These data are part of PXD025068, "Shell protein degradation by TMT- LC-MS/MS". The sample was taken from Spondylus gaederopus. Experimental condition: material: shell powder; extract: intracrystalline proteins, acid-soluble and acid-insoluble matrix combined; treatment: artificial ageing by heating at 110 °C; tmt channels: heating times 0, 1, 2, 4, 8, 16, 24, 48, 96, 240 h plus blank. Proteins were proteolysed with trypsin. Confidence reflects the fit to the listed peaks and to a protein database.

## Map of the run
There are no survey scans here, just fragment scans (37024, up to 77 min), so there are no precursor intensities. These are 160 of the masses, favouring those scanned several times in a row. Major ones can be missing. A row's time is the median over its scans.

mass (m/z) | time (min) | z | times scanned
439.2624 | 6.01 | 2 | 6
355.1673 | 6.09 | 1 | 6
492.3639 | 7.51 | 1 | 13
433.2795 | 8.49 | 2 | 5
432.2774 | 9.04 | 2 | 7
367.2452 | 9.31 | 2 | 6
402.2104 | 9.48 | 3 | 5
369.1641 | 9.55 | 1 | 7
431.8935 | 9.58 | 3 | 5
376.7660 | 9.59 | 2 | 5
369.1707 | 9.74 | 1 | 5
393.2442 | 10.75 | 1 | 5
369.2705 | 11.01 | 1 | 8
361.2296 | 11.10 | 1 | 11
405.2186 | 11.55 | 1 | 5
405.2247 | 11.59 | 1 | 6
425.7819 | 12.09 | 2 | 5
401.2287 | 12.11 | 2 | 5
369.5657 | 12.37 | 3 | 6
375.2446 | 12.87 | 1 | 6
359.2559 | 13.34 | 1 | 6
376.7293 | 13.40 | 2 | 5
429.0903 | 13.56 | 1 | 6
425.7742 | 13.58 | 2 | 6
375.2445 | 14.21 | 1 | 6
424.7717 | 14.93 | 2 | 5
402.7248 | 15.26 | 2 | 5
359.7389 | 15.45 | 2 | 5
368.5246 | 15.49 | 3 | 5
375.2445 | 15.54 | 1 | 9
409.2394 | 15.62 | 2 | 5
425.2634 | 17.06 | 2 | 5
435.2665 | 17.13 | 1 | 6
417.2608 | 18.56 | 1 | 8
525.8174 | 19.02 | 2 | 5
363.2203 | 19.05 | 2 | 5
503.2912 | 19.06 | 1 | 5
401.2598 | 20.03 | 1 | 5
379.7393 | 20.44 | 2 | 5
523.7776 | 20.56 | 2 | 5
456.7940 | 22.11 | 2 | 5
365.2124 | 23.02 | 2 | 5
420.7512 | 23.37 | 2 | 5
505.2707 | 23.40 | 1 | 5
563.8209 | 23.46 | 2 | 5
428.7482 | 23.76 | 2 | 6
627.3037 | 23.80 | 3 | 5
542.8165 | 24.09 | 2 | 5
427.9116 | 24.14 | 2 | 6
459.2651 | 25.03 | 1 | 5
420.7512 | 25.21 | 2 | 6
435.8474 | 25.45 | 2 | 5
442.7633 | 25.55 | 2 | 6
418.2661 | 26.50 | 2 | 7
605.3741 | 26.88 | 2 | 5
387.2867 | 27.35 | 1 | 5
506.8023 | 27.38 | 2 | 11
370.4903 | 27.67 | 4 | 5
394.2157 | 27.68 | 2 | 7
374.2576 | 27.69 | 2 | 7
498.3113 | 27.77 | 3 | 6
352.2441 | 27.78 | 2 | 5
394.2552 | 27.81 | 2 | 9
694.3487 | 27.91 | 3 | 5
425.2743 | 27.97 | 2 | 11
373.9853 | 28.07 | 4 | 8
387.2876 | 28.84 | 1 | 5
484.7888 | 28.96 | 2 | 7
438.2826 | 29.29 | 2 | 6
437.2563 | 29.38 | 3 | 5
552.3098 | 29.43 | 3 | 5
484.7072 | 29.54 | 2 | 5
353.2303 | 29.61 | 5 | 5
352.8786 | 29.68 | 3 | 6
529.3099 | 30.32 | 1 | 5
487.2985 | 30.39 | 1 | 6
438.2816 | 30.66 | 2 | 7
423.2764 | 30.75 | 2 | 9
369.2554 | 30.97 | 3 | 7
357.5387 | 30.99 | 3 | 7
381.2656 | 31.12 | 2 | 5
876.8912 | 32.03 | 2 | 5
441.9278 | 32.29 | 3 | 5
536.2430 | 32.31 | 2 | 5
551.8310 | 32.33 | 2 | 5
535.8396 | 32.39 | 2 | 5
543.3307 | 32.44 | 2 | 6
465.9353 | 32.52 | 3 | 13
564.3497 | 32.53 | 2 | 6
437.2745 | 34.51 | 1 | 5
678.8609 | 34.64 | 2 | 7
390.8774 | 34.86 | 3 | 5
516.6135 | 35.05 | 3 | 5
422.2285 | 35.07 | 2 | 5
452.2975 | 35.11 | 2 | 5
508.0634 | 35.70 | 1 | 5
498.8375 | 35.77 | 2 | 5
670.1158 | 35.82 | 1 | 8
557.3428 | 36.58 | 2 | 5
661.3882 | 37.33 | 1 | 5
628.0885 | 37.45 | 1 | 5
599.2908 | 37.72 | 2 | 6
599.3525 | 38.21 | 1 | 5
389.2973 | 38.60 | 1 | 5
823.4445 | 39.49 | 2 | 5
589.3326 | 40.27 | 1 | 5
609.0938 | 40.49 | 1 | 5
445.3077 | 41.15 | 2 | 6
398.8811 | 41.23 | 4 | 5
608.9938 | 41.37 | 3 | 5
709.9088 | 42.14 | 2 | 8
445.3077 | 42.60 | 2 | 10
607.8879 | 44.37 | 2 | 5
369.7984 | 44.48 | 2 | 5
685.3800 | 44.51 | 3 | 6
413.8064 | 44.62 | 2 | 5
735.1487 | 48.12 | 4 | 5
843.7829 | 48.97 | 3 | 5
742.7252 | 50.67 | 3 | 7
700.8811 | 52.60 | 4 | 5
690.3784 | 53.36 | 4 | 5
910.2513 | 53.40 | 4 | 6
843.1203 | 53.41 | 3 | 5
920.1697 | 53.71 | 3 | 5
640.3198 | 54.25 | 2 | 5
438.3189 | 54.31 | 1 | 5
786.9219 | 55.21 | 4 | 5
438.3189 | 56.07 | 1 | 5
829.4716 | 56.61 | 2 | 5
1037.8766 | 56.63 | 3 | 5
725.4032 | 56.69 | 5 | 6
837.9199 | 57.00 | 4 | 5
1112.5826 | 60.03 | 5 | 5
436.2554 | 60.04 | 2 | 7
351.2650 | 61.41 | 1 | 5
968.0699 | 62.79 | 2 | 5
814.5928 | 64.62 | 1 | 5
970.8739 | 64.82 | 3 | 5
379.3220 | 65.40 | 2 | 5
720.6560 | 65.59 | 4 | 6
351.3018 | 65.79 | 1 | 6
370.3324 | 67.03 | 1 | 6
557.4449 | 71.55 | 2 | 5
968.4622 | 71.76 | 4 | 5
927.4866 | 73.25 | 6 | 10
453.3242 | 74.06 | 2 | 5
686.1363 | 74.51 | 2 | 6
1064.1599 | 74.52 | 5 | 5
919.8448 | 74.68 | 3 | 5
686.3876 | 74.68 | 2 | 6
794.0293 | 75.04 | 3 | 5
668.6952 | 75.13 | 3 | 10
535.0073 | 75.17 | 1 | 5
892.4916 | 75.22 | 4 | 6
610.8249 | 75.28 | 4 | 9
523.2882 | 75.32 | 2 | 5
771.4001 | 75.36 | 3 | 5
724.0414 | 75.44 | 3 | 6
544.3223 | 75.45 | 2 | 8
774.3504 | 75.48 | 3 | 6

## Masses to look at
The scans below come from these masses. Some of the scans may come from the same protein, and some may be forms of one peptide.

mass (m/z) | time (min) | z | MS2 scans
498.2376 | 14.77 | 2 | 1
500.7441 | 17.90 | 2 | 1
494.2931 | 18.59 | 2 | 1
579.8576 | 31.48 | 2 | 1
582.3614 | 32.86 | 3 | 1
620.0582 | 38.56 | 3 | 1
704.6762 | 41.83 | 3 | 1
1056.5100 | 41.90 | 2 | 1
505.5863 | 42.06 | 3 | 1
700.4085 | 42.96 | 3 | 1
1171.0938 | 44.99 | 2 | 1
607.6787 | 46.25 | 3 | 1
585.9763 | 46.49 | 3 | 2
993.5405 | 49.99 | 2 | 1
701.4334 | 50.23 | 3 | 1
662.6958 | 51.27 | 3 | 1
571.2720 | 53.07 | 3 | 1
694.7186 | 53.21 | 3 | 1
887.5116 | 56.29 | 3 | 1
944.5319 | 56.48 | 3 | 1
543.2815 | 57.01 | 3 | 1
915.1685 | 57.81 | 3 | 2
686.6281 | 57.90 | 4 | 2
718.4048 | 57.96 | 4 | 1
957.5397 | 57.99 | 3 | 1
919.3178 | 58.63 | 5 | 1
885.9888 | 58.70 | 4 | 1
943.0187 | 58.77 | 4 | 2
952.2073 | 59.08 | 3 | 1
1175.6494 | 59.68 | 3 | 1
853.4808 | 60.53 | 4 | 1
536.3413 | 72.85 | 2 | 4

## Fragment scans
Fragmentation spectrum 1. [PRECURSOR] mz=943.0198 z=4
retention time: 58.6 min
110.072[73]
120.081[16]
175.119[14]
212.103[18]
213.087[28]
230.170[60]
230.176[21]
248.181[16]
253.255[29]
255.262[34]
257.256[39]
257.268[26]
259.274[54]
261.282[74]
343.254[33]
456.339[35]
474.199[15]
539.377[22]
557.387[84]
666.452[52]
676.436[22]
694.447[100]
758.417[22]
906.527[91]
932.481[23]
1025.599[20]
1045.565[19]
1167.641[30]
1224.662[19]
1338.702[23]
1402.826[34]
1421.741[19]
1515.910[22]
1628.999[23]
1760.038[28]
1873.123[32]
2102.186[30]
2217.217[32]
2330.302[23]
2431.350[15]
Marked peaks: y1 +R 175.119, y7 758.417, y9 +SS 932.481, y10 +L 1045.565, y11 +K[+229.1629] 1402.826, y12 +I 1515.910, y13 +L 1628.999, y14 +M 1760.038, y15 +I 1873.123, y17 +ND 2102.186, y18 +D 2217.217, y19 +L 2330.302, y20 +T 2431.350, b1 +[+229.1629]-I 343.254, b2 +I 456.339, b3 +T 557.387, b4 +H 694.447, b6 +PN[+0.9840] 906.527, b8 +FN 1167.641, b9 +G 1224.662, b10 +N 1338.702, b3-H2O 539.377, b4-H2O 676.436, b11-H2O 1421.741, a4 666.452, int(PN[+0.9840]) 213.087, int(PN[+0.9840]FN) 474.199, immonium H 110.072, immonium F 120.081, whole tag 230.170
Best candidate: [+229.1629]-IITHPN[+0.9840]FNGNTLDNDIMLIK[+229.1629]LSSPATLNSR, probability 0.80; else [+229.1629]-IITHPNFN[+0.9840]GNTLDNDIMLIK[+229.1629]LSSPATLNSR, probability 0.20
Too few site-determining ions to place the modification firmly.
From: Trypsin (P00761, Sus scrofa), a common contaminant

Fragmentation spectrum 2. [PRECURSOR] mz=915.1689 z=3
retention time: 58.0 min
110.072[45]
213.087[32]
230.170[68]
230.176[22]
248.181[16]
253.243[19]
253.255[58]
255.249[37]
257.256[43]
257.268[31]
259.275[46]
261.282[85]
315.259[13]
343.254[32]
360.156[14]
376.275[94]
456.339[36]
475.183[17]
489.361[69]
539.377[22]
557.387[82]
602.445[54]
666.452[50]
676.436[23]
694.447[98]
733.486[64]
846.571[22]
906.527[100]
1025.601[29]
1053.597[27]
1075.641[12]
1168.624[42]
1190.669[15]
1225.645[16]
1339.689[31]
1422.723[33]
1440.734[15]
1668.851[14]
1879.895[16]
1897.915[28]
Marked peaks: y1 +K[+229.1629] 376.275, y2 +I 489.361, y3 +L 602.445, y4 +M 733.486, y5 +I 846.571, y7 +ND 1075.641, y8 +D 1190.669, b1 +[+229.1629]-I 343.254, b2 +I 456.339, b3 +T 557.387, b4 +H 694.447, b6 +PN[+0.9840] 906.527, b7 +F 1053.597, b8 +N[+0.9840] 1168.624, b9 +G 1225.645, b10 +N 1339.689, b11 +T 1440.734, b13 +LD 1668.851, b15 +ND 1897.915, b3-H2O 539.377, b4-H2O 676.436, b11-H2O 1422.723, b15-H2O 1879.895, a1 315.259, a4 666.452, a7 1025.601, int(PN[+0.9840]) 213.087, int(PN[+0.9840]F) 360.156, int(PN[+0.9840]FN[+0.9840]) 475.183, immonium H 110.072, whole tag 230.170
Best candidate: [+229.1629]-IITHPN[+0.9840]FN[+0.9840]GNTLDNDIMLIK[+229.1629], probability 0.98
From: Trypsin (P00761, Sus scrofa), a common contaminant

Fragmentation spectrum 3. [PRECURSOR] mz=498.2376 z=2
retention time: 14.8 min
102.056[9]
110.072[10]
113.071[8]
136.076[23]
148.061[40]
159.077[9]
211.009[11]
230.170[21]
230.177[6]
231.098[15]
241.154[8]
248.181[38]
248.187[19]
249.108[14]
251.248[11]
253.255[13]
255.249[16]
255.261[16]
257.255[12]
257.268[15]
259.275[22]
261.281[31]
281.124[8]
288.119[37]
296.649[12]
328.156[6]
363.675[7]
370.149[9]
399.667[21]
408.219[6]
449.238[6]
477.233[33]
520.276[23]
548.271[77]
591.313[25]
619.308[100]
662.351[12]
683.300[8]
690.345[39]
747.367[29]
Marked peaks: y1 +E 148.061, y2 +T 249.108, b2 +[+229.1629]-SC[+57.0215] 477.233, b3 +A 548.271, b4 +A 619.308, b5 +A 690.345, b6 +G 747.367, y2-H2O 231.098, y3-H2O 288.119, a2 449.238, a3 520.276, a4 591.313, a5 662.351, int(GT) 159.077, immonium E 102.056, whole tag 230.170
Best candidate: [+229.1629]-SC[+57.0215]AAAGTE, probability 0.99
From: Trypsin (P00761, Sus scrofa), a common contaminant

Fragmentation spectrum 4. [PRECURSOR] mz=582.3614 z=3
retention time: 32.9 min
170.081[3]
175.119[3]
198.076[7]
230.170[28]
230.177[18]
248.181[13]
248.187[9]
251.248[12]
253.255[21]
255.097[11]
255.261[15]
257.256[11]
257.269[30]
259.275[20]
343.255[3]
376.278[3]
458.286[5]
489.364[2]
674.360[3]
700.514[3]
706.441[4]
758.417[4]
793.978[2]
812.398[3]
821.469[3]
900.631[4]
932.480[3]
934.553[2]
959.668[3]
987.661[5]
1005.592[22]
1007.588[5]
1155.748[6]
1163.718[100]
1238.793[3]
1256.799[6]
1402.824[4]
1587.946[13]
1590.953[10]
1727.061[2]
Marked peaks: y1 +R 175.119, y7 758.417, y9 +SS 932.480, y11 +K[+229.1629]L 1402.824, b1 +[+229.1629]-I 343.255, b2 +K[+229.1629] 700.514, b4 +LS 900.631, b5 +S 987.661, b7 +PA 1155.748, b8 +T 1256.799, b8-H2O 1238.793, a5 959.668, whole tag 230.170
Best candidate: [+229.1629]-IK[+229.1629]LSSPATLNSR, probability 0.90
From: Trypsin (P00761, Sus scrofa), a common contaminant

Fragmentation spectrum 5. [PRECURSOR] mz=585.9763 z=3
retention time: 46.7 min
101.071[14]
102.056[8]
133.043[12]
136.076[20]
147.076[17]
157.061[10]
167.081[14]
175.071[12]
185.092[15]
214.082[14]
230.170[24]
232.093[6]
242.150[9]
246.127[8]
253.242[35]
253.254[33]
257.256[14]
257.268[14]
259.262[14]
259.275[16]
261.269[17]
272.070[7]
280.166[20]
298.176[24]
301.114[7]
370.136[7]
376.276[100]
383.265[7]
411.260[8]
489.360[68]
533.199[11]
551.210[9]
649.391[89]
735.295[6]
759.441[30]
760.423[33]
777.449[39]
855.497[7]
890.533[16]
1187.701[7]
Marked peaks: y1 +K[+229.1629] 376.276, y2 +L 489.360, y3 +C[+57.0215] 649.391, y4 +Q 777.449, y5 +L 890.533, y8 +PSL 1187.701, b2 +SS 175.071, b3 +G 232.093, y4-H2O 759.441, y4-NH3 760.423, b2-H2O 157.061, b3-H2O 214.082, b4-H2O 301.114, b6-H2O 551.210, b8-H2O 735.295, a2 147.076, int(PS-H2O) 167.081, int(PS) 185.092, int(LQ) 242.150, int(PSL-H2O) 280.166, int(PSL) 298.176, int(PSLL) 411.260, immonium Q 101.071, immonium C(cam) 133.043, immonium Y 136.076, whole tag 230.170
Best candidate: SSGSSYPSLLQC[+57.0215]LK[+229.1629], probability 0.99
From: Trypsin (P00761, Sus scrofa), a common contaminant

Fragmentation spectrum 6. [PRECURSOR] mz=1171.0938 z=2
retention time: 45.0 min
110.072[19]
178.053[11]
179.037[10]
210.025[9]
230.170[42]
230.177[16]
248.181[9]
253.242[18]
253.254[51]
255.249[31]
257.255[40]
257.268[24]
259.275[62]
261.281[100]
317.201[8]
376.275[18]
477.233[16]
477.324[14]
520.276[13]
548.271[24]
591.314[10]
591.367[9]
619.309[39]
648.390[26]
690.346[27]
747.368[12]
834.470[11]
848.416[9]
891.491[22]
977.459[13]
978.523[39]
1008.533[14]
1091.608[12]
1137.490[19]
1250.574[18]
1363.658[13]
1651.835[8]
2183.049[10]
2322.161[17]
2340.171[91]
Against scan 3, the neutral mass is about 1345.71 Da heavier. Shared peaks include that scan's b2, b3, b4, b5 and b6.
Marked peaks: y1 +K[+229.1629] 376.275, y2 +T 477.324, y3 +N 591.367, y4 +G 648.390, y5 +W 834.470, y6 +G 891.491, y7 +S 978.523, y8 +I 1091.608, y13 1651.835, b1 +[+229.1629]-S 317.201, b2 +C[+57.0215] 477.233, b3 +A 548.271, b4 +A 619.309, b5 +A 690.346, b6 +G 747.368, b7 +T 848.416, b8 +E 977.459, b9 +C[+57.0215] 1137.490, b10 +L 1250.574, b11 +I 1363.658, a3 520.276, a4 591.314, whole tag 230.170
Best candidate: [+229.1629]-SC[+57.0215]AAAGTEC[+57.0215]LISGWGNTK[+229.1629], probability 0.99
From: Trypsin (P00761, Sus scrofa), a common contaminant

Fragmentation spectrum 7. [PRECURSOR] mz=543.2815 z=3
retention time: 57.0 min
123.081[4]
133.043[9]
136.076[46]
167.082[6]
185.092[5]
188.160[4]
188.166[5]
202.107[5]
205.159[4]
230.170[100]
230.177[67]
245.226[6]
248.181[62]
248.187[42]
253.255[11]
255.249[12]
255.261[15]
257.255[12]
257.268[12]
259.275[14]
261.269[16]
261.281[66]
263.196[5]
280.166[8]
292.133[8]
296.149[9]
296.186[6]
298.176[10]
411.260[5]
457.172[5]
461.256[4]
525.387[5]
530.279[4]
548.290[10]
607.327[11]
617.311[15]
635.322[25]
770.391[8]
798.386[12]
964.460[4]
Marked peaks: y2 +C[+57.0215]L 292.133, b3 +[+229.1629]-SSG 461.256, b4 +S 548.290, b5 +S 635.322, b6 +Y 798.386, b4-H2O 530.279, b5-H2O 617.311, b8-H2O 964.460, a5 607.327, a6 770.391, immonium C(cam) 133.043, immonium Y 136.076, whole tag 230.170
Best candidate: [+229.1629]-SSGSSYPSLLQC[+57.0215]L, probability 0.80; else something unlisted, probability 0.20
From: Trypsin (P00761, Sus scrofa), a common contaminant, if the peptide is right

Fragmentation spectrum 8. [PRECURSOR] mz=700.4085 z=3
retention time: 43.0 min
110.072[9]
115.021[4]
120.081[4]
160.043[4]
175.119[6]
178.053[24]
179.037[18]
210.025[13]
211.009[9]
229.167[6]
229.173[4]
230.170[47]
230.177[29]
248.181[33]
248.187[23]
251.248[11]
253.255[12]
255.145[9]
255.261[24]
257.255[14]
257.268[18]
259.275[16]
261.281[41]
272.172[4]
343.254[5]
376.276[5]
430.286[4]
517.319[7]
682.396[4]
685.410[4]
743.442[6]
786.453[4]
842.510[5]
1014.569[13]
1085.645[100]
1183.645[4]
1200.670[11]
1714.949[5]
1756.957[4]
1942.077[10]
Marked peaks: y1 +R 175.119, y2 +P 272.172, y7 743.442, y8 +V 842.510, y10 +SR 1085.645, y11 +N[+0.9840] 1200.670, y17 1756.957, b1 +[+229.1629]-L 343.254, b2 +S 430.286, b3 +S 517.319, b5 +PA 685.410, b6 +T 786.453, b8 +LN[+0.9840] 1014.569, b15 1714.949, y2-NH3 255.145, y11-NH3 1183.645, whole tag 230.170
Best candidate: [+229.1629]-LSSPATLN[+0.9840]SRVATVSLPR, probability 0.99
From: Trypsin (P00761, Sus scrofa), a common contaminant

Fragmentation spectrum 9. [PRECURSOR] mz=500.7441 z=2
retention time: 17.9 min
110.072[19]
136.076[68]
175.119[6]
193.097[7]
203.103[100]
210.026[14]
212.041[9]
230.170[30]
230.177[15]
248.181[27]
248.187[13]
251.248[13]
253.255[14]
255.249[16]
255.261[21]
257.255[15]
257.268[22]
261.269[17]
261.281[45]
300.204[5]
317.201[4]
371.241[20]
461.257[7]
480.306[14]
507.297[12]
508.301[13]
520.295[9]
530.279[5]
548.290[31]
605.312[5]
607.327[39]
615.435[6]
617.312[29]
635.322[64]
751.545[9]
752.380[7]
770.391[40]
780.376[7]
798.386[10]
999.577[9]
Marked peaks: y2 +PS 203.103, b1 +[+229.1629]-S 317.201, b3 +SG 461.257, b4 +S 548.290, b5 +S 635.322, b6 +Y 798.386, b4-H2O 530.279, b5-H2O 617.312, b6-H2O 780.376, a4 520.295, a5 607.327, a6 770.391, immonium Y 136.076, whole tag 230.170
Best candidate: [+229.1629]-SSGSSYPS, probability 0.98
From: Trypsin (P00761, Sus scrofa), a common contaminant

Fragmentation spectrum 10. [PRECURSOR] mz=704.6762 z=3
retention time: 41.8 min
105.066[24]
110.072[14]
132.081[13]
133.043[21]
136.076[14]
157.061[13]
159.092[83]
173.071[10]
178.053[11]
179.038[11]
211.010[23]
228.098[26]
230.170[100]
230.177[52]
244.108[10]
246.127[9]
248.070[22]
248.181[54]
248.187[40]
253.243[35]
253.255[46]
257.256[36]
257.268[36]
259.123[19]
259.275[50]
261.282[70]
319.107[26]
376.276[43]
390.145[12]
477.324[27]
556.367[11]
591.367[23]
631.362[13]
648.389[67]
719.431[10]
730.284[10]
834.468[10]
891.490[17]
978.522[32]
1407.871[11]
Against scan 6, the neutral mass is about 229.17 Da lighter. Recurring here: that scan's y1, y2, y3, y4, y5, y6 and y7. Shifted by that mass: that scan's b2 to 248.070, b3 to 319.107, b4 to 390.145.
Marked peaks: y1 +K[+229.1629] 376.276, y2 +T 477.324, y3 +N 591.367, y4 +G 648.389, y5 +W 834.468, y6 +G 891.490, y7 +S 978.522, b2 +SC[+57.0215] 248.070, b3 +A 319.107, b4 +A 390.145, y4-NH3 631.362, b8-H2O 730.284, immonium C(cam) 133.043, immonium W 159.092, whole tag 230.170
Best candidate: SC[+57.0215]AAAGTEC[+57.0215]LISGWGNTK[+229.1629], probability 0.99
From: Trypsin (P00761, Sus scrofa), a common contaminant

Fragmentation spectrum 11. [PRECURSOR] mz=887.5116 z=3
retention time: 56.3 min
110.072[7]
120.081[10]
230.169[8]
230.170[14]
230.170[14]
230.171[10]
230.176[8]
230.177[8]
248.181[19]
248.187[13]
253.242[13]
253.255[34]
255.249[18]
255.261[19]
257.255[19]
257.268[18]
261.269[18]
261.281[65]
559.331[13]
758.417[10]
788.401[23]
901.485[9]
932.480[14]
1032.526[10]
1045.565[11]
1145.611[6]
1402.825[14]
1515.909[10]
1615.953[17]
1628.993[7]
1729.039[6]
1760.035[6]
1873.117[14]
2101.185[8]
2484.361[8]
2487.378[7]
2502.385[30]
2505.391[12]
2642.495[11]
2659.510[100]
Compared with scan 4, this peptide measures about 915.45 Da heavier. Recurring here: that scan's y7, y9 and y11. Moved by the same mass: that scan's b2 to 1615.953 (b10 here).
Marked peaks: y7 758.417, y9 +SS 932.480, y10 +L 1045.565, y11 +K[+229.1629] 1402.825, y12 +I 1515.909, y13 +L 1628.993, y14 +M 1760.035, y15 +I 1873.117, b3 +[+229.1629]-TLD 559.331, b5 +ND 788.401, b6 +I 901.485, b7 +M 1032.526, b8 +L 1145.611, b10 +IK[+229.1629] 1615.953, b11 +L 1729.039, whole tag 230.170
Best candidate: [+229.1629]-TLDNDIMLIK[+229.1629]LSSPATLNSR, probability 0.90
From: Trypsin (P00761, Sus scrofa), a common contaminant

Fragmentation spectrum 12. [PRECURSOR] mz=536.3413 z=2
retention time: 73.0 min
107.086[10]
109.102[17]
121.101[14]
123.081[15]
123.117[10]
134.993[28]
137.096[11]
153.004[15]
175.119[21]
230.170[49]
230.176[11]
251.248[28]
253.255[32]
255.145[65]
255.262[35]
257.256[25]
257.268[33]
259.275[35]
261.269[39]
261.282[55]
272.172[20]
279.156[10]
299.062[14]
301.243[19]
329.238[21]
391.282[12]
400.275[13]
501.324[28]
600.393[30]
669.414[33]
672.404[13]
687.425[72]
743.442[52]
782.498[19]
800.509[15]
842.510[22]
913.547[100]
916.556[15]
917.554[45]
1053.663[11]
Relative to scan 8, this peptide measures about 1027.54 Da lighter. The peaks in common include scan 8's y1, y2 and y7. Moved by the same mass: scan 8's b15 to 687.425 (b5 here).
Marked peaks: y1 +R 175.119, y2 +P 272.172, y6 672.404, y7 +A 743.442, b1 +[+229.1629]-V 329.238, b2 +A 400.275, b3 +T 501.324, b4 +V 600.393, b5 +S 687.425, b6 +L 800.509, y2-NH3 255.145, b5-H2O 669.414, b6-H2O 782.498, a1 301.243, whole tag 230.170
Best candidate: [+229.1629]-VATVSLPR, probability 0.99
From: Trypsin (P00761, Sus scrofa), a common contaminant

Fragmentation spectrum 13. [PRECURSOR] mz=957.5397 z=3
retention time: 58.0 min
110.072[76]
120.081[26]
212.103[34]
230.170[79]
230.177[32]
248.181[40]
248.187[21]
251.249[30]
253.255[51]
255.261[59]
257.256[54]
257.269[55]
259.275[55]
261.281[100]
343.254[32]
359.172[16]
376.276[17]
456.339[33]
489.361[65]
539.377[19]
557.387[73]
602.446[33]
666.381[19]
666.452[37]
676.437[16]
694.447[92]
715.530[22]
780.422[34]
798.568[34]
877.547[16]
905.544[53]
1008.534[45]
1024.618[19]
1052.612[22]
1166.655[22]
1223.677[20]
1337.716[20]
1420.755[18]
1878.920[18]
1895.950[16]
Against scan 2, the neutral mass is about 127.11 Da heavier. The peaks in common include that scan's b1, b2, b3 and b4.
Marked peaks: y2 +K[+229.1629]L 489.361, y3 +I 602.446, y4 +L 715.530, b1 +[+229.1629]-I 343.254, b2 +I 456.339, b3 +T 557.387, b4 +H 694.447, b6 +PN 905.544, b7 +F 1052.612, b8 +N 1166.655, b9 +G 1223.677, b10 +N 1337.716, b15 1895.950, y5-CH4SO 798.568, b3-H2O 539.377, b4-H2O 676.437, b11-H2O 1420.755, b15-NH3 1878.920, a4 666.452, a6 877.547, a7 1024.618, int(PN) 212.103, int(PNF) 359.172, immonium H 110.072, immonium F 120.081, whole tag 230.170
Best candidate: [+229.1629]-IITHPNFNGNTLDNDIM[+15.9949]LIK[+229.1629]L, probability 0.99
From: Trypsin (P00761, Sus scrofa), a common contaminant

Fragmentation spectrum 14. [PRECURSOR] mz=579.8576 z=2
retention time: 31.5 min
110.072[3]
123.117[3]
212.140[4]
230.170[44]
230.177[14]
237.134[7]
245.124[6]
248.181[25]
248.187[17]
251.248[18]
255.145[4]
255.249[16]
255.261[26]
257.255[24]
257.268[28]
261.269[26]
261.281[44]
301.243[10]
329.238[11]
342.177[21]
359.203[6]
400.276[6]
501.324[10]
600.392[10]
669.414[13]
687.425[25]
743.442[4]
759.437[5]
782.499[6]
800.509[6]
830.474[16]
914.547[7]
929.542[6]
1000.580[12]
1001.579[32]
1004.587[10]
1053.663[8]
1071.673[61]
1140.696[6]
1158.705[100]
Compared with scan 12, this peptide measures about 87.03 Da heavier. Shared peaks include that scan's b1, b2, b3, b4, b5 and b6. Moved by the same mass: that scan's y2 to 359.203 (y3 here), y6 to 759.437 (y7 here), y7 to 830.474 (y8 here).
Marked peaks: y3 +PRS 359.203, y7 759.437, y8 +A 830.474, b1 +[+229.1629]-V 329.238, b2 +A 400.276, b3 +T 501.324, b4 +V 600.392, b5 +S 687.425, b6 +L 800.509, b8 +PR 1053.663, y2-NH3 245.124, y3-NH3 342.177, b5-H2O 669.414, b6-H2O 782.499, a1 301.243, prec 1158.705, whole tag 230.170
Best candidate: [+229.1629]-VATVSLPRS, probability 0.99
From: Trypsin (P00761, Sus scrofa), a common contaminant

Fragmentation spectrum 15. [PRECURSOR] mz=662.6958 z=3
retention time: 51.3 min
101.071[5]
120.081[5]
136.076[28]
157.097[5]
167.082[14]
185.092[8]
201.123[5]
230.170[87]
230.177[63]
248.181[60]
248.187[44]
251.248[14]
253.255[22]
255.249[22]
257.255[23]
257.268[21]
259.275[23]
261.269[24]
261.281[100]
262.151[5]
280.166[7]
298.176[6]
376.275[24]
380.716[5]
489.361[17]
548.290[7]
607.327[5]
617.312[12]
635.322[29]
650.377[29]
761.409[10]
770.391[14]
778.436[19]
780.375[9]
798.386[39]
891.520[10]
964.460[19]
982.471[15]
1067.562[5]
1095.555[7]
Compared with scan 9, this peptide measures about 985.59 Da heavier. Shared peaks include that scan's b4, b5 and b6.
Marked peaks: y1 +K[+229.1629] 376.275, y2 +L 489.361, y4 +Q[+0.9840]C[+57.0215] 778.436, y5 +L 891.520, b4 548.290, b5 +S 635.322, b6 +Y 798.386, b8 +PS 982.471, b9 +L 1095.555, y4-NH3 761.409, b5-H2O 617.312, b6-H2O 780.375, b8-H2O 964.460, a5 607.327, a6 770.391, a9 1067.562, int(PSL-H2O) 280.166, int(PSL) 298.176, immonium Y 136.076, whole tag 230.170
Best candidate: [+229.1629]-SSGSSYPSLLQ[+0.9840]C[+57.0215]LK[+229.1629], probability 0.80; else something unlisted, probability 0.20
From: Trypsin (P00761, Sus scrofa), a common contaminant, if the peptide is right

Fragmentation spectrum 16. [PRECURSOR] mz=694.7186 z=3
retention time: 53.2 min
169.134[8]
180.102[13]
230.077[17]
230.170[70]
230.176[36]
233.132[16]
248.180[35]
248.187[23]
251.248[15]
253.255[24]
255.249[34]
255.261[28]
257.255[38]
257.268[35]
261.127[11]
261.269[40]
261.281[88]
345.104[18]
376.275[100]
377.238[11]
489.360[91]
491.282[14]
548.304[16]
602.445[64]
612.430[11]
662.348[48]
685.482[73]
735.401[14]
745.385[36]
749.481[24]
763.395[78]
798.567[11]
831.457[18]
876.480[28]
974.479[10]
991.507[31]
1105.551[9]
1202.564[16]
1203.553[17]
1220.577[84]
Compared with scan 2, this peptide measures about 661.35 Da lighter. Recurring here: that scan's y1, y2 and y3.
Marked peaks: y1 +K[+229.1629] 376.275, y2 +I 489.360, y3 +L 602.445, y4 +M[+15.9949] 749.481, b1 +[+229.1629]-F 377.238, b2 +N 491.282, b3 +G 548.304, b4 +N 662.348, b5 +T 763.395, b6 +L 876.480, b7 +D 991.507, b8 +N 1105.551, b9 +D 1220.577, y4-CH4SO 685.482, y5-CH4SO 798.567, b5-H2O 745.385, b7-NH3 974.479, b9-H2O 1202.564, b9-NH3 1203.553, a5 735.401, int(DN) 230.077, int(IM[+15.9949]-CO) 233.132, int(IM[+15.9949]) 261.127, int(DND) 345.104, whole tag 230.170
Best candidate: [+229.1629]-FNGNTLDNDIM[+15.9949]LIK[+229.1629], probability 0.99
From: Trypsin (P00761, Sus scrofa), a common contaminant

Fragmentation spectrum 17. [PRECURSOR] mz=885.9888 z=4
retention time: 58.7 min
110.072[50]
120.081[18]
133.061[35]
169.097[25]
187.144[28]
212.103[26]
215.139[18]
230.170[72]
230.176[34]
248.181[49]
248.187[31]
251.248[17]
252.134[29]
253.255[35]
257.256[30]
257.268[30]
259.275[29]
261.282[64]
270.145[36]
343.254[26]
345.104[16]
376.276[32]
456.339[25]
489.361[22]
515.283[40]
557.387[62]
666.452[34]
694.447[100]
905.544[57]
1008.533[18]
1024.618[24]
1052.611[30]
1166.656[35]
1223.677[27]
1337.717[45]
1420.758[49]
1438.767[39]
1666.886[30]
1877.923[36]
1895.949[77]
Against scan 13, this peptide measures about 670.33 Da heavier. Recurring here: scan 13's b3, b4, b6, b7, b8, b9, b10 and b15.
Marked peaks: y1 +N 133.061, y5 515.283, b1 +[+229.1629]-I 343.254, b2 +I 456.339, b3 +T 557.387, b4 +H 694.447, b6 +PN 905.544, b7 +F 1052.611, b8 +N 1166.656, b9 +G 1223.677, b10 +N 1337.717, b11 +T 1438.767, b13 +LD 1666.886, b15 +ND 1895.949, b11-H2O 1420.758, b15-H2O 1877.923, a4 666.452, a7 1024.618, int(PA) 169.097, int(IT-CO) 187.144, int(PN) 212.103, int(IT) 215.139, int(PAT-H2O) 252.134, int(PAT) 270.145, int(DND) 345.104, immonium H 110.072, immonium F 120.081, whole tag 230.170
Best candidate: [+229.1629]-IITHPNFNGNTLDNDIM[+15.9949]LIK[+229.1629]LSSPATLN, probability 0.99
From: Trypsin (P00761, Sus scrofa), a common contaminant

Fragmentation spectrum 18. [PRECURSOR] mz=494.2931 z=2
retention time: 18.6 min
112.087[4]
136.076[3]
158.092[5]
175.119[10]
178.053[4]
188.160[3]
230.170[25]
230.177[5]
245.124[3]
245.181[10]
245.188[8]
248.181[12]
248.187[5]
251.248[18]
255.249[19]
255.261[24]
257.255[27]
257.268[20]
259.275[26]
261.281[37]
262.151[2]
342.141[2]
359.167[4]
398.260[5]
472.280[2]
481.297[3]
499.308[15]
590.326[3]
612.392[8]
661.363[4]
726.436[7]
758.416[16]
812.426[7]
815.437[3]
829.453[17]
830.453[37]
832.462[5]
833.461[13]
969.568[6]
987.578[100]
Against scan 4, the neutral mass is about 757.49 Da lighter. The peaks in common include that scan's y1. Shifted by that mass: that scan's b7 to 398.260 (b2 here), b8 to 499.308 (b3 here).
Marked peaks: y1 +R 175.119, y2 +S 262.151, y5 +TLN 590.326, y6 +A 661.363, b2 +[+229.1629]-PA 398.260, b3 +T 499.308, b4 +L 612.392, b5 +N 726.436, y1-NH3 158.092, y2-NH3 245.124, y3-NH3 359.167, b3-H2O 481.297, prec 987.578, immonium R-NH3 112.087, whole tag 230.170
Best candidate: [+229.1629]-PATLNSR, probability 0.90
From: Trypsin (P00761, Sus scrofa), a common contaminant

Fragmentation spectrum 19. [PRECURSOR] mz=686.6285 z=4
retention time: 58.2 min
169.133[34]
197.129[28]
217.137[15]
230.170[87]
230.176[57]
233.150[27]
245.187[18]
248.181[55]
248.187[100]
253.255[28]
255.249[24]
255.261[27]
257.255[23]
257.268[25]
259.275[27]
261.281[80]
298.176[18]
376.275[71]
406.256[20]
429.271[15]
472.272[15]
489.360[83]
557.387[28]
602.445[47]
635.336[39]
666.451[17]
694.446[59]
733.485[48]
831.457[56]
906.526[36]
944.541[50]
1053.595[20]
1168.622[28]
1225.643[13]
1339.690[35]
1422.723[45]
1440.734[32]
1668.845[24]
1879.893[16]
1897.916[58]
Same neutral mass as scan 2, at another charge and at about the same time. Recurring here: scan 2's b10, b11, b13, b15, y1, y2, y3 and y4.
Marked peaks: y1 +K[+229.1629] 376.275, y2 +I 489.360, y2++ 245.187, y3 +L 602.445, y4 +M 733.485, b3 +[+229.1629]-IIT 557.387, b4 +H 694.446, b6 +PN[+0.9840] 906.526, b7 +F 1053.595, b8 +N[+0.9840] 1168.622, b9 +G 1225.643, b10 +N 1339.690, b11 +T 1440.734, b13 +LD 1668.845, b15 +ND 1897.916, b11-H2O 1422.723, b15-H2O 1879.893, a4 666.451, whole tag 230.170
Best candidate: [+229.1629]-IITHPN[+0.9840]FN[+0.9840]GNTLDNDIMLIK[+229.1629], probability 0.95
From: Trypsin (P00761, Sus scrofa), a common contaminant

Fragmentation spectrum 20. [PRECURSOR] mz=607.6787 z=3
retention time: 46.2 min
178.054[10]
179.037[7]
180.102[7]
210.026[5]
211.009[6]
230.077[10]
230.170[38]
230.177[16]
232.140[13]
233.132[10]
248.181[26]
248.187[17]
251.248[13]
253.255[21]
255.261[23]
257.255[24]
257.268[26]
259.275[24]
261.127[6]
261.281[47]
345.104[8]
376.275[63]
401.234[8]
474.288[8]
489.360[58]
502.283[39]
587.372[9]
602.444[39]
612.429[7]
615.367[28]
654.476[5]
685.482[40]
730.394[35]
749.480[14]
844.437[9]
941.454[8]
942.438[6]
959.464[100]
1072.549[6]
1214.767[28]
Relative to scan 16, the neutral mass is about 261.12 Da lighter. Shared peaks include scan 16's y1, y2, y3 and y4. Shifted by that mass: that scan's b4 to 401.234 (b2 here), b5 to 502.283 (b3 here), b6 to 615.367 (b4 here), b7 to 730.394 (b5 here), b8 to 844.437 (b6 here).
Marked peaks: y1 +K[+229.1629] 376.275, y2 +I 489.360, y3 +L 602.444, y4 +M[+15.9949] 749.480, b2 +[+229.1629]-GN 401.234, b3 +T 502.283, b4 +L 615.367, b5 +D 730.394, b6 +N 844.437, b7 +D 959.464, b8 +I 1072.549, y4-CH4SO 685.482, b7-H2O 941.454, b7-NH3 942.438, a3 474.288, a4 587.372, int(DN) 230.077, int(IM[+15.9949]-CO) 233.132, int(IM[+15.9949]) 261.127, int(DND) 345.104, whole tag 230.170
Best candidate: [+229.1629]-GNTLDNDIM[+15.9949]LIK[+229.1629], probability 0.99
From: Trypsin (P00761, Sus scrofa), a common contaminant

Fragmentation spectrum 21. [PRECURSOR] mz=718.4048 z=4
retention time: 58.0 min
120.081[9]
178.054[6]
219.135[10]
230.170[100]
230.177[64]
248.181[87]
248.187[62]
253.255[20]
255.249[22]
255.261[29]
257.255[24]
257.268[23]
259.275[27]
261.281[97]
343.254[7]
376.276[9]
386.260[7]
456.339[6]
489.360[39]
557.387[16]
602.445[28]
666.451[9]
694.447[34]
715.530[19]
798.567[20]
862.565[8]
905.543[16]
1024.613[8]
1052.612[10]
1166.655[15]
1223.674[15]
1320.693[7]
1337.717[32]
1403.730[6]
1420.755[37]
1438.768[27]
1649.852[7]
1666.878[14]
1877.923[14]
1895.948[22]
Same neutral mass as scan 13, at another charge and at about the same time. Shared peaks include scan 13's b7, b8, b9, b10, b15, y2, y3 and y4.
Marked peaks: y2 +K[+229.1629]L 489.360, y3 +I 602.445, y4 +L 715.530, y5 +M[+15.9949] 862.565, b1 +[+229.1629]-I 343.254, b2 +I 456.339, b3 +T 557.387, b4 +H 694.447, b6 +PN 905.543, b7 +F 1052.612, b8 +N 1166.655, b9 +G 1223.674, b10 +N 1337.717, b11 +T 1438.768, b13 +LD 1666.878, b15 +ND 1895.948, y5-CH4SO 798.567, b10-NH3 1320.693, b11-H2O 1420.755, b13-NH3 1649.852, b15-H2O 1877.923, a4 666.451, a7 1024.613, immonium F 120.081, whole tag 230.170
Best candidate: [+229.1629]-IITHPNFNGNTLDNDIM[+15.9949]LIK[+229.1629]L, probability 0.99
From: Trypsin (P00761, Sus scrofa), a common contaminant

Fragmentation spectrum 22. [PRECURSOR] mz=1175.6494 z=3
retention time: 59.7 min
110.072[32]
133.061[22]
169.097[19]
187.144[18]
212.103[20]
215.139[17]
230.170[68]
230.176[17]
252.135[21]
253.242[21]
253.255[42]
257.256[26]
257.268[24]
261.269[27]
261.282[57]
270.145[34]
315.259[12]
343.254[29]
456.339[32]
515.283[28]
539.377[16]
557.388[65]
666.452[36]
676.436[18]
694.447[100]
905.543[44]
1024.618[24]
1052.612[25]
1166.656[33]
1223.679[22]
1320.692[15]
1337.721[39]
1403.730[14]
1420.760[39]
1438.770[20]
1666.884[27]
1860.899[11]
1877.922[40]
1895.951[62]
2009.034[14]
Against scan 17, the neutral mass is about 16.00 Da lighter. Shared peaks include that scan's b8, b9, b10, b11, b13, b15, y1 and y5.
Marked peaks: y1 +N 133.061, y5 515.283, b1 +[+229.1629]-I 343.254, b2 +I 456.339, b3 +T 557.388, b4 +H 694.447, b6 +PN 905.543, b7 +F 1052.612, b8 +N 1166.656, b9 +G 1223.679, b10 +N 1337.721, b11 +T 1438.770, b13 +LD 1666.884, b15 +ND 1895.951, b16 +I 2009.034, b3-H2O 539.377, b4-H2O 676.436, b10-NH3 1320.692, b11-H2O 1420.760, a1 315.259, a4 666.452, a7 1024.618, int(PA) 169.097, int(IT-CO) 187.144, int(PN) 212.103, int(IT) 215.139, int(PAT-H2O) 252.135, int(PAT) 270.145, immonium H 110.072, whole tag 230.170
Best candidate: [+229.1629]-IITHPNFNGNTLDNDIMLIK[+229.1629]LSSPATLN, probability 0.99
From: Trypsin (P00761, Sus scrofa), a common contaminant

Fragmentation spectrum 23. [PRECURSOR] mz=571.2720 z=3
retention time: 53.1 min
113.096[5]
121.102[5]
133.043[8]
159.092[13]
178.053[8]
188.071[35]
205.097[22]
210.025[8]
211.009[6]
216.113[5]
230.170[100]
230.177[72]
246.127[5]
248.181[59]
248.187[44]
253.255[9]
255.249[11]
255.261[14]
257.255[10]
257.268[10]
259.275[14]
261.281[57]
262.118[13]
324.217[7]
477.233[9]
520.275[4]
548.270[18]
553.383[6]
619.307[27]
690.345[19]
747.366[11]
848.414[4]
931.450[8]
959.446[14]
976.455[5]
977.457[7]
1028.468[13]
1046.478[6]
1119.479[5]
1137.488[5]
Relative to scan 6, the neutral mass is about 629.38 Da lighter. The peaks in common include scan 6's b2, b3, b4, b5, b6, b7, b8 and b9. Shifted by that mass: scan 6's y5 to 205.097 (y1 here), y6 to 262.118 (y2 here).
Marked peaks: y1 +W 205.097, y2 +G 262.118, b2 +[+229.1629]-SC[+57.0215] 477.233, b3 +A 548.270, b4 +A 619.307, b5 +A 690.345, b6 +G 747.366, b7 +T 848.414, b8 +E 977.457, b9 +C[+57.0215] 1137.488, b8-H2O 959.446, b9-H2O 1119.479, a3 520.275, immonium C(cam) 133.043, immonium W 159.092, whole tag 230.170
Best candidate: [+229.1629]-SC[+57.0215]AAAGTEC[+57.0215]LISGW, probability 0.99
From: Trypsin (P00761, Sus scrofa), a common contaminant

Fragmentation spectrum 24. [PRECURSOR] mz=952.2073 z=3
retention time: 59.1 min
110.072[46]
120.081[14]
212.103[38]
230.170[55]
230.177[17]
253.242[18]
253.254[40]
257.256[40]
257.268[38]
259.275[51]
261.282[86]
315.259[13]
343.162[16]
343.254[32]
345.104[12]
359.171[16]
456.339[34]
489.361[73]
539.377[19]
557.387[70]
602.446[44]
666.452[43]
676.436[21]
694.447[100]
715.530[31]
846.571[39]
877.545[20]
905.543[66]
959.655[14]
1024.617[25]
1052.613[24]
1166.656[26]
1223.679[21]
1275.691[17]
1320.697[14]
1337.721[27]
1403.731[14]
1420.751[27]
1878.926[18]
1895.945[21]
Compared with scan 21, the neutral mass is about 15.99 Da lighter. Shared peaks include scan 21's b7, b8, b9, b10, b15, y2, y3 and y4. Shifted by that mass: scan 21's y5 to 846.571.
Marked peaks: y2 +K[+229.1629]L 489.361, y3 +I 602.446, y4 +L 715.530, y5 +M 846.571, y6 +I 959.655, b1 +[+229.1629]-I 343.254, b2 +I 456.339, b3 +T 557.387, b4 +H 694.447, b6 +PN 905.543, b7 +F 1052.613, b8 +N 1166.656, b9 +G 1223.679, b10 +N 1337.721, b15 1895.945, b3-H2O 539.377, b4-H2O 676.436, b10-NH3 1320.697, b11-H2O 1420.751, b15-NH3 1878.926, a1 315.259, a4 666.452, a6 877.545, a7 1024.617, int(PN) 212.103, int(LDN) 343.162, int(DND) 345.104, int(PNF) 359.171, immonium H 110.072, immonium F 120.081, whole tag 230.170
Best candidate: [+229.1629]-IITHPNFNGNTLDNDIMLIK[+229.1629]L, probability 0.99
From: Trypsin (P00761, Sus scrofa), a common contaminant

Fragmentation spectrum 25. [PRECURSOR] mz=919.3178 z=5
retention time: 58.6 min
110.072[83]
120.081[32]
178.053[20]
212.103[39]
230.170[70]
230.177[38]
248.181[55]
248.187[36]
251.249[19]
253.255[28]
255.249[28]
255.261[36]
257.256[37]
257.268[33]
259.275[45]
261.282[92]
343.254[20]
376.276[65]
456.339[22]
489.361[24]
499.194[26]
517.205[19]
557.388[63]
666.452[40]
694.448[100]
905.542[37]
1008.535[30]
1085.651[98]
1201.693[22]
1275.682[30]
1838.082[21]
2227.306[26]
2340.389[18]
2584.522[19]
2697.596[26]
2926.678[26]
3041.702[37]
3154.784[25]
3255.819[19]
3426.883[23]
Compared with scan 2, this peptide measures about 1849.07 Da heavier. Recurring here: scan 2's b1, b2, b3 and b4.
Marked peaks: y10 1085.651, y19 2227.306, y20 +I 2340.389, y22 +ML 2584.522, y23 +I 2697.596, y25 +ND 2926.678, y26 +D 3041.702, y27 +L 3154.784, y28 +T 3255.819, y30 +GN 3426.883, b1 +[+229.1629]-I 343.254, b2 +I 456.339, b3 +T 557.388, b4 +H 694.448, b6 +PN 905.542, a4 666.452, int(PN) 212.103, immonium H 110.072, immonium F 120.081, whole tag 230.170
Best candidate: [+229.1629]-IITHPNFNGNTLDNDIMLIK[+229.1629]LSSPATLN[+0.9840]SRVATVSLPR, probability 0.70; else [+229.1629]-IITHPNFNGNTLDNDIMLIK[+229.1629]LSSPATLNSRVATVSLPR at M+1, probability 0.05; else something unlisted, probability 0.25
Deamidation and a 13C precursor both add about 1 Da.
From: Trypsin (P00761, Sus scrofa), a common contaminant, if the peptide is right

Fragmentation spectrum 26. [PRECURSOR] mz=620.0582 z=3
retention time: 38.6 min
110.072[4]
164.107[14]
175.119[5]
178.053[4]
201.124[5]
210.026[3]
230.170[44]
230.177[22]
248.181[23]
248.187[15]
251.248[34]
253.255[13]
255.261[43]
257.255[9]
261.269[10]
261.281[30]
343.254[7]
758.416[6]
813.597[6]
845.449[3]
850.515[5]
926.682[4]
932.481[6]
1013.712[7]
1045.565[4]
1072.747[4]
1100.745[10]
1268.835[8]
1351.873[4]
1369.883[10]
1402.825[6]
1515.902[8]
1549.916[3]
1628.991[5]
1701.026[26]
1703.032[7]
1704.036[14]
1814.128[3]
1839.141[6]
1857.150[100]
Relative to scan 4, this peptide measures about 113.09 Da heavier. Recurring here: that scan's b1, y1, y7, y9 and y11. Shifted by that mass: that scan's b2 to 813.597 (b3 here), b4 to 1013.712 (b5 here), b5 to 1100.745 (b6 here), b7 to 1268.835 (b8 here), b8 to 1369.883 (b9 here).
Marked peaks: y1 +R 175.119, y7 758.416, y8 +S 845.449, y9 +S 932.481, y10 +L 1045.565, y11 +K[+229.1629] 1402.825, y12 +I 1515.902, b1 +[+229.1629]-L 343.254, b3 +IK[+229.1629] 813.597, b4 +L 926.682, b5 +S 1013.712, b6 +S 1100.745, b8 +PA 1268.835, b9 +T 1369.883, b9-H2O 1351.873, a6 1072.747, whole tag 230.170
Best candidate: [+229.1629]-LIK[+229.1629]LSSPATLNSR, probability 0.99
From: Trypsin (P00761, Sus scrofa), a common contaminant

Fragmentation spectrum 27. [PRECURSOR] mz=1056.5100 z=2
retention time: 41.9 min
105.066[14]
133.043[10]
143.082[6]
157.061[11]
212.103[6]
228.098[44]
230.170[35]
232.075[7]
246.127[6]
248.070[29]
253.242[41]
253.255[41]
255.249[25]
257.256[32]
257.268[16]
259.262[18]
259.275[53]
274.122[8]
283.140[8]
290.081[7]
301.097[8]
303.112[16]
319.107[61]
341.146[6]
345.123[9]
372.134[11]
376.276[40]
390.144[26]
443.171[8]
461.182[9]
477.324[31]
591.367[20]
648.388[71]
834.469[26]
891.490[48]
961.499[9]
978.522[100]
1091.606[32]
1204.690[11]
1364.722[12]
The same neutral mass as scan 10, in a different charge state and at about the same time. The peaks in common include scan 10's b4, y1, y2, y3, y4, y5, y6 and y7.
Marked peaks: y1 +K[+229.1629] 376.276, y2 +T 477.324, y3 +N 591.367, y4 +G 648.388, y5 +W 834.469, y6 +G 891.490, y7 +S 978.522, y8 +I 1091.606, y9 +L 1204.690, y10 +C[+57.0215] 1364.722, b2 +SC[+57.0215] 248.070, b3 +A 319.107, b4 +A 390.144, b5 +A 461.182, y7-NH3 961.499, b3-H2O 301.097, b4-H2O 372.134, b5-H2O 443.171, int(AA) 143.082, int(C[+57.0215]A) 232.075, int(C[+57.0215]L-CO) 246.127, int(C[+57.0215]L) 274.122, int(EC[+57.0215]) 290.081, int(C[+57.0215]AA) 303.112, immonium C(cam) 133.043, whole tag 230.170
Best candidate: SC[+57.0215]AAAGTEC[+57.0215]LISGWGNTK[+229.1629], probability 0.99
From: Trypsin (P00761, Sus scrofa), a common contaminant

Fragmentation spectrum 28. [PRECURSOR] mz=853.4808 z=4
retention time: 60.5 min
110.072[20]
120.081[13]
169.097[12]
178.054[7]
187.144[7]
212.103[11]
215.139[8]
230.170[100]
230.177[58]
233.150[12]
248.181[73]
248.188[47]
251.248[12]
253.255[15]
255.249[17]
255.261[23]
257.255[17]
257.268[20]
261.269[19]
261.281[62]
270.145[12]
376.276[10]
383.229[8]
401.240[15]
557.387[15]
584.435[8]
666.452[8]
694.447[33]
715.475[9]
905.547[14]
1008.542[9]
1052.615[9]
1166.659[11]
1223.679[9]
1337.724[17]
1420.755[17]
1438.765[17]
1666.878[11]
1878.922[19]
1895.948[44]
Against scan 22, the neutral mass is about 114.03 Da lighter. Recurring here: that scan's b6, b7, b8, b9, b10, b11, b13 and b15. Shifted by that mass: scan 22's y5 to 401.240 (y4 here).
Marked peaks: y2 +TL 233.150, y4 +PA 401.240, b3 +[+229.1629]-IIT 557.387, b4 +H 694.447, b6 +PN 905.547, b7 +F 1052.615, b8 +N 1166.659, b9 +G 1223.679, b10 +N 1337.724, b11 +T 1438.765, b13 +LD 1666.878, b15 +ND 1895.948, y2-H2O 215.139, y4-H2O 383.229, b11-H2O 1420.755, b15-NH3 1878.922, a4 666.452, int(PAT) 270.145, int(LIK[+229.1629]) 584.435, int(MLIK[+229.1629]) 715.475, immonium H 110.072, immonium F 120.081, whole tag 230.170
Best candidate: [+229.1629]-IITHPNFNGNTLDNDIMLIK[+229.1629]LSSPATL, probability 0.90
From: Trypsin (P00761, Sus scrofa), a common contaminant

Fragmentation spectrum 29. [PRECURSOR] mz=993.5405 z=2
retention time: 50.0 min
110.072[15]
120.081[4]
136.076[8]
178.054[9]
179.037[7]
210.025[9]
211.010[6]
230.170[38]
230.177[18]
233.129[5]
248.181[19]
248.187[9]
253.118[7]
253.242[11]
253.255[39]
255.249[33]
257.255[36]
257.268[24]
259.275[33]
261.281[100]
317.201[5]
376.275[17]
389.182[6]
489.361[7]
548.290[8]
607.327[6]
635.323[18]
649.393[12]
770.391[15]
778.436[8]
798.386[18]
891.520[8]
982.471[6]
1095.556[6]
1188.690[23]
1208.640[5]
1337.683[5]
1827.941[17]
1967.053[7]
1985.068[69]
Compared with scan 5, this peptide measures about 230.16 Da heavier. Shared peaks include scan 5's y1, y2 and y3.
Marked peaks: y1 +K[+229.1629] 376.275, y2 +L 489.361, y3 +C[+57.0215] 649.393, y4 +Q[+0.9840] 778.436, y5 +L 891.520, y8 +PSL 1188.690, b1 +[+229.1629]-S 317.201, b4 +SGS 548.290, b5 +S 635.323, b6 +Y 798.386, b8 +PS 982.471, b9 +L 1095.556, b10 +L 1208.640, b11 +Q[+0.9840] 1337.683, a5 607.327, a6 770.391, immonium Y 136.076, whole tag 230.170
Best candidate: [+229.1629]-SSGSSYPSLLQ[+0.9840]C[+57.0215]LK[+229.1629], probability 0.99
From: Trypsin (P00761, Sus scrofa), a common contaminant

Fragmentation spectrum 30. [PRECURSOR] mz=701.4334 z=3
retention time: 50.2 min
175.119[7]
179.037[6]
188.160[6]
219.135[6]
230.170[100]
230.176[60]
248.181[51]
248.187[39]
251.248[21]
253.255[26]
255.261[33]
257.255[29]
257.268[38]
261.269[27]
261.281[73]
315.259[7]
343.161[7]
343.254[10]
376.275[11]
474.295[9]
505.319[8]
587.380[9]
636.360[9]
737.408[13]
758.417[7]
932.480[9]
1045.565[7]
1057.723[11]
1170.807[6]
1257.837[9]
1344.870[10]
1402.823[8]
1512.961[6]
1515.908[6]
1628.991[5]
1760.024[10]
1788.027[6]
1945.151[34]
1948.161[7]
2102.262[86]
Against scan 26, this peptide measures about 244.13 Da heavier. Shared peaks include that scan's b1, y1, y7, y9, y10, y11 and y12. Shifted by that mass: that scan's b3 to 1057.723 (b5 here), b4 to 1170.807 (b6 here), b5 to 1257.837 (b7 here), b6 to 1344.870 (b8 here), b8 to 1512.961 (b10 here).
Marked peaks: y1 +R 175.119, y7 758.417, y9 +SS 932.480, y10 +L 1045.565, y11 +K[+229.1629] 1402.823, y12 +I 1515.908, y13 +L 1628.991, y14 +M 1760.024, b1 +[+229.1629]-I 343.254, b2 +M 474.295, b3 +L 587.380, b5 +IK[+229.1629] 1057.723, b6 +L 1170.807, b7 +S 1257.837, b8 +S 1344.870, b10 +PA 1512.961, a1 315.259, whole tag 230.170
Best candidate: [+229.1629]-IMLIK[+229.1629]LSSPATLNSR, probability 0.99
From: Trypsin (P00761, Sus scrofa), a common contaminant

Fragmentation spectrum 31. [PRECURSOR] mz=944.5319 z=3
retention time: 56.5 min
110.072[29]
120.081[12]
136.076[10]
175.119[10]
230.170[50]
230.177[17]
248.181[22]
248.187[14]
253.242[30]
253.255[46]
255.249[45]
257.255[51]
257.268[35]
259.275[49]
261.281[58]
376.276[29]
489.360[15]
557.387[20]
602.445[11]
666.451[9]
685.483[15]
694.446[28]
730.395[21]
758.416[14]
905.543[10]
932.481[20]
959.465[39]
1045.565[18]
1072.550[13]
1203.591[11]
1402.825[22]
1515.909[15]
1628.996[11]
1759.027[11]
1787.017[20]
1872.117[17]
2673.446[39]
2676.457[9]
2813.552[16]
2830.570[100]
Against scan 11, this peptide measures about 171.06 Da heavier. Shared peaks include that scan's y7, y9, y10, y11, y12 and y13. Moved by the same mass: scan 11's b3 to 730.395 (b5 here), b5 to 959.465 (b7 here), b6 to 1072.550 (b8 here), b7 to 1203.591 (b9 here), b10 to 1787.017 (b12 here).
Marked peaks: y1 +R 175.119, y7 758.416, y9 +SS 932.481, y10 +L 1045.565, y11 +K[+229.1629] 1402.825, y12 +I 1515.909, y13 +L 1628.996, b5 730.395, b7 +ND 959.465, b8 +I 1072.550, b9 +M 1203.591, b12 +LIK[+229.1629] 1787.017, a12 1759.027, whole tag 230.170
Best candidate: [+229.1629]-GNTLDNDIMLIK[+229.1629]LSSPATLNSR, probability 0.90
From: Trypsin (P00761, Sus scrofa), a common contaminant

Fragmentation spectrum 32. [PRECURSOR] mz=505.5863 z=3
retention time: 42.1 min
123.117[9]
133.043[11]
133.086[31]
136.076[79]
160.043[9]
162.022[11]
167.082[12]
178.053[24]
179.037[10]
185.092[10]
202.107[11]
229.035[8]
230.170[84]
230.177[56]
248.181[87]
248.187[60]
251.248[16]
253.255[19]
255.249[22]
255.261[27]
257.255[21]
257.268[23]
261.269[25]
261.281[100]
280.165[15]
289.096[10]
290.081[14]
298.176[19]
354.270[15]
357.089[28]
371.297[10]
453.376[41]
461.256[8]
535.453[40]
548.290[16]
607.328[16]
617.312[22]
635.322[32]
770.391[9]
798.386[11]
Compared with scan 9, the neutral mass is about 514.26 Da heavier. The peaks in common include scan 9's b3, b4, b5 and b6.
Marked peaks: b3 +[+229.1629]-SSG 461.256, b4 +S 548.290, b5 +S 635.322, b6 +Y 798.386, y2-H2O 289.096, y2-NH3 290.081, b5-H2O 617.312, a5 607.328, a6 770.391, immonium C(cam) 133.043, immonium Y 136.076, whole tag 230.170
Best candidate: [+229.1629]-SSGSSYPSLLQC[+57.0215], probability 0.70; else something unlisted, probability 0.30
From: Trypsin (P00761, Sus scrofa), a common contaminant, if the peptide is right

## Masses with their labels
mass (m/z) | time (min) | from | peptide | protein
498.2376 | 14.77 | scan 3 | [+229.1629]-SC[+57.0215]AAAGTE | Trypsin (P00761) of Sus scrofa, a contaminant
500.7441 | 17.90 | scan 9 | [+229.1629]-SSGSSYPS | Trypsin (P00761) of Sus scrofa, a contaminant
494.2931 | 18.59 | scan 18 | [+229.1629]-PATLNSR | Trypsin (P00761) of Sus scrofa, a contaminant
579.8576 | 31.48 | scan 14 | [+229.1629]-VATVSLPRS | Trypsin (P00761) of Sus scrofa, a contaminant
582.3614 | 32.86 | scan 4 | [+229.1629]-IK[+229.1629]LSSPATLNSR | Trypsin (P00761) of Sus scrofa, a contaminant
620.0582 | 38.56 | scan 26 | [+229.1629]-LIK[+229.1629]LSSPATLNSR | Trypsin (P00761) of Sus scrofa, a contaminant
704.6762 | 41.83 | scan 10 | SC[+57.0215]AAAGTEC[+57.0215]LISGWGNTK[+229.1629] | Trypsin (P00761) of Sus scrofa, a contaminant
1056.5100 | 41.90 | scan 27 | SC[+57.0215]AAAGTEC[+57.0215]LISGWGNTK[+229.1629] | Trypsin (P00761) of Sus scrofa, a contaminant
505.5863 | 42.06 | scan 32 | [+229.1629]-SSGSSYPSLLQC[+57.0215] (uncertain) | Trypsin (P00761) of Sus scrofa, a contaminant, if the peptide is right
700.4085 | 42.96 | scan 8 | [+229.1629]-LSSPATLN[+0.9840]SRVATVSLPR | Trypsin (P00761) of Sus scrofa, a contaminant
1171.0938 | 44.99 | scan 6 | [+229.1629]-SC[+57.0215]AAAGTEC[+57.0215]LISGWGNTK[+229.1629] | Trypsin (P00761) of Sus scrofa, a contaminant
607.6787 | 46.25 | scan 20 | [+229.1629]-GNTLDNDIM[+15.9949]LIK[+229.1629] | Trypsin (P00761) of Sus scrofa, a contaminant
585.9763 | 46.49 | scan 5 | SSGSSYPSLLQC[+57.0215]LK[+229.1629] | Trypsin (P00761) of Sus scrofa, a contaminant
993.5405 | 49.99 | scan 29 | [+229.1629]-SSGSSYPSLLQ[+0.9840]C[+57.0215]LK[+229.1629] | Trypsin (P00761) of Sus scrofa, a contaminant
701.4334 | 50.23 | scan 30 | [+229.1629]-IMLIK[+229.1629]LSSPATLNSR | Trypsin (P00761) of Sus scrofa, a contaminant
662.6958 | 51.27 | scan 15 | [+229.1629]-SSGSSYPSLLQ[+0.9840]C[+57.0215]LK[+229.1629] (uncertain) | Trypsin (P00761) of Sus scrofa, a contaminant, if the peptide is right
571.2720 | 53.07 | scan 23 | [+229.1629]-SC[+57.0215]AAAGTEC[+57.0215]LISGW | Trypsin (P00761) of Sus scrofa, a contaminant
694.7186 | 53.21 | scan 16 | [+229.1629]-FNGNTLDNDIM[+15.9949]LIK[+229.1629] | Trypsin (P00761) of Sus scrofa, a contaminant
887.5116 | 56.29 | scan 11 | [+229.1629]-TLDNDIMLIK[+229.1629]LSSPATLNSR | Trypsin (P00761) of Sus scrofa, a contaminant
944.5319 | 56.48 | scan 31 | [+229.1629]-GNTLDNDIMLIK[+229.1629]LSSPATLNSR | Trypsin (P00761) of Sus scrofa, a contaminant
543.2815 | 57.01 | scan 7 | [+229.1629]-SSGSSYPSLLQC[+57.0215]L (uncertain) | Trypsin (P00761) of Sus scrofa, a contaminant, if the peptide is right
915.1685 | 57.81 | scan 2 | [+229.1629]-IITHPN[+0.9840]FN[+0.9840]GNTLDNDIMLIK[+229.1629] | Trypsin (P00761) of Sus scrofa, a contaminant
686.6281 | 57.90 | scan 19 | [+229.1629]-IITHPN[+0.9840]FN[+0.9840]GNTLDNDIMLIK[+229.1629] | Trypsin (P00761) of Sus scrofa, a contaminant
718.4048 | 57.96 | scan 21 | [+229.1629]-IITHPNFNGNTLDNDIM[+15.9949]LIK[+229.1629]L | Trypsin (P00761) of Sus scrofa, a contaminant
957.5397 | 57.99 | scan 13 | [+229.1629]-IITHPNFNGNTLDNDIM[+15.9949]LIK[+229.1629]L | Trypsin (P00761) of Sus scrofa, a contaminant
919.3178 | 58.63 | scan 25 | [+229.1629]-IITHPNFNGNTLDNDIMLIK[+229.1629]LSSPATLN[+0.9840]SRVATVSLPR (uncertain) | Trypsin (P00761) of Sus scrofa, a contaminant, if the peptide is right
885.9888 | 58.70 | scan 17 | [+229.1629]-IITHPNFNGNTLDNDIM[+15.9949]LIK[+229.1629]LSSPATLN | Trypsin (P00761) of Sus scrofa, a contaminant
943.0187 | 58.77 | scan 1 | [+229.1629]-IITHPN[+0.9840]FNGNTLDNDIMLIK[+229.1629]LSSPATLNSR (site uncertain) | Trypsin (P00761) of Sus scrofa, a contaminant
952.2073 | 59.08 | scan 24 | [+229.1629]-IITHPNFNGNTLDNDIMLIK[+229.1629]L | Trypsin (P00761) of Sus scrofa, a contaminant
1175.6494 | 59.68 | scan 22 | [+229.1629]-IITHPNFNGNTLDNDIMLIK[+229.1629]LSSPATLN | Trypsin (P00761) of Sus scrofa, a contaminant
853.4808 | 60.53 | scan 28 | [+229.1629]-IITHPNFNGNTLDNDIMLIK[+229.1629]LSSPATL | Trypsin (P00761) of Sus scrofa, a contaminant
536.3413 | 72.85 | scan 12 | [+229.1629]-VATVSLPR | Trypsin (P00761) of Sus scrofa, a contaminant

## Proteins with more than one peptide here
- Scans 1, 2, 3, 4, 5, 6, 8, 9, 10, 11, 12, 13, 14, 16, 17, 18, 19, 20, 21, 22, 23, 24, 26, 27, 28, 29, 30 and 31: 21 peptides of Trypsin (P00761, Sus scrofa), a common contaminant. These scans cover residues 78-147 of its 231 residues. Scans 7, 15, 25 and 32 may belong here too.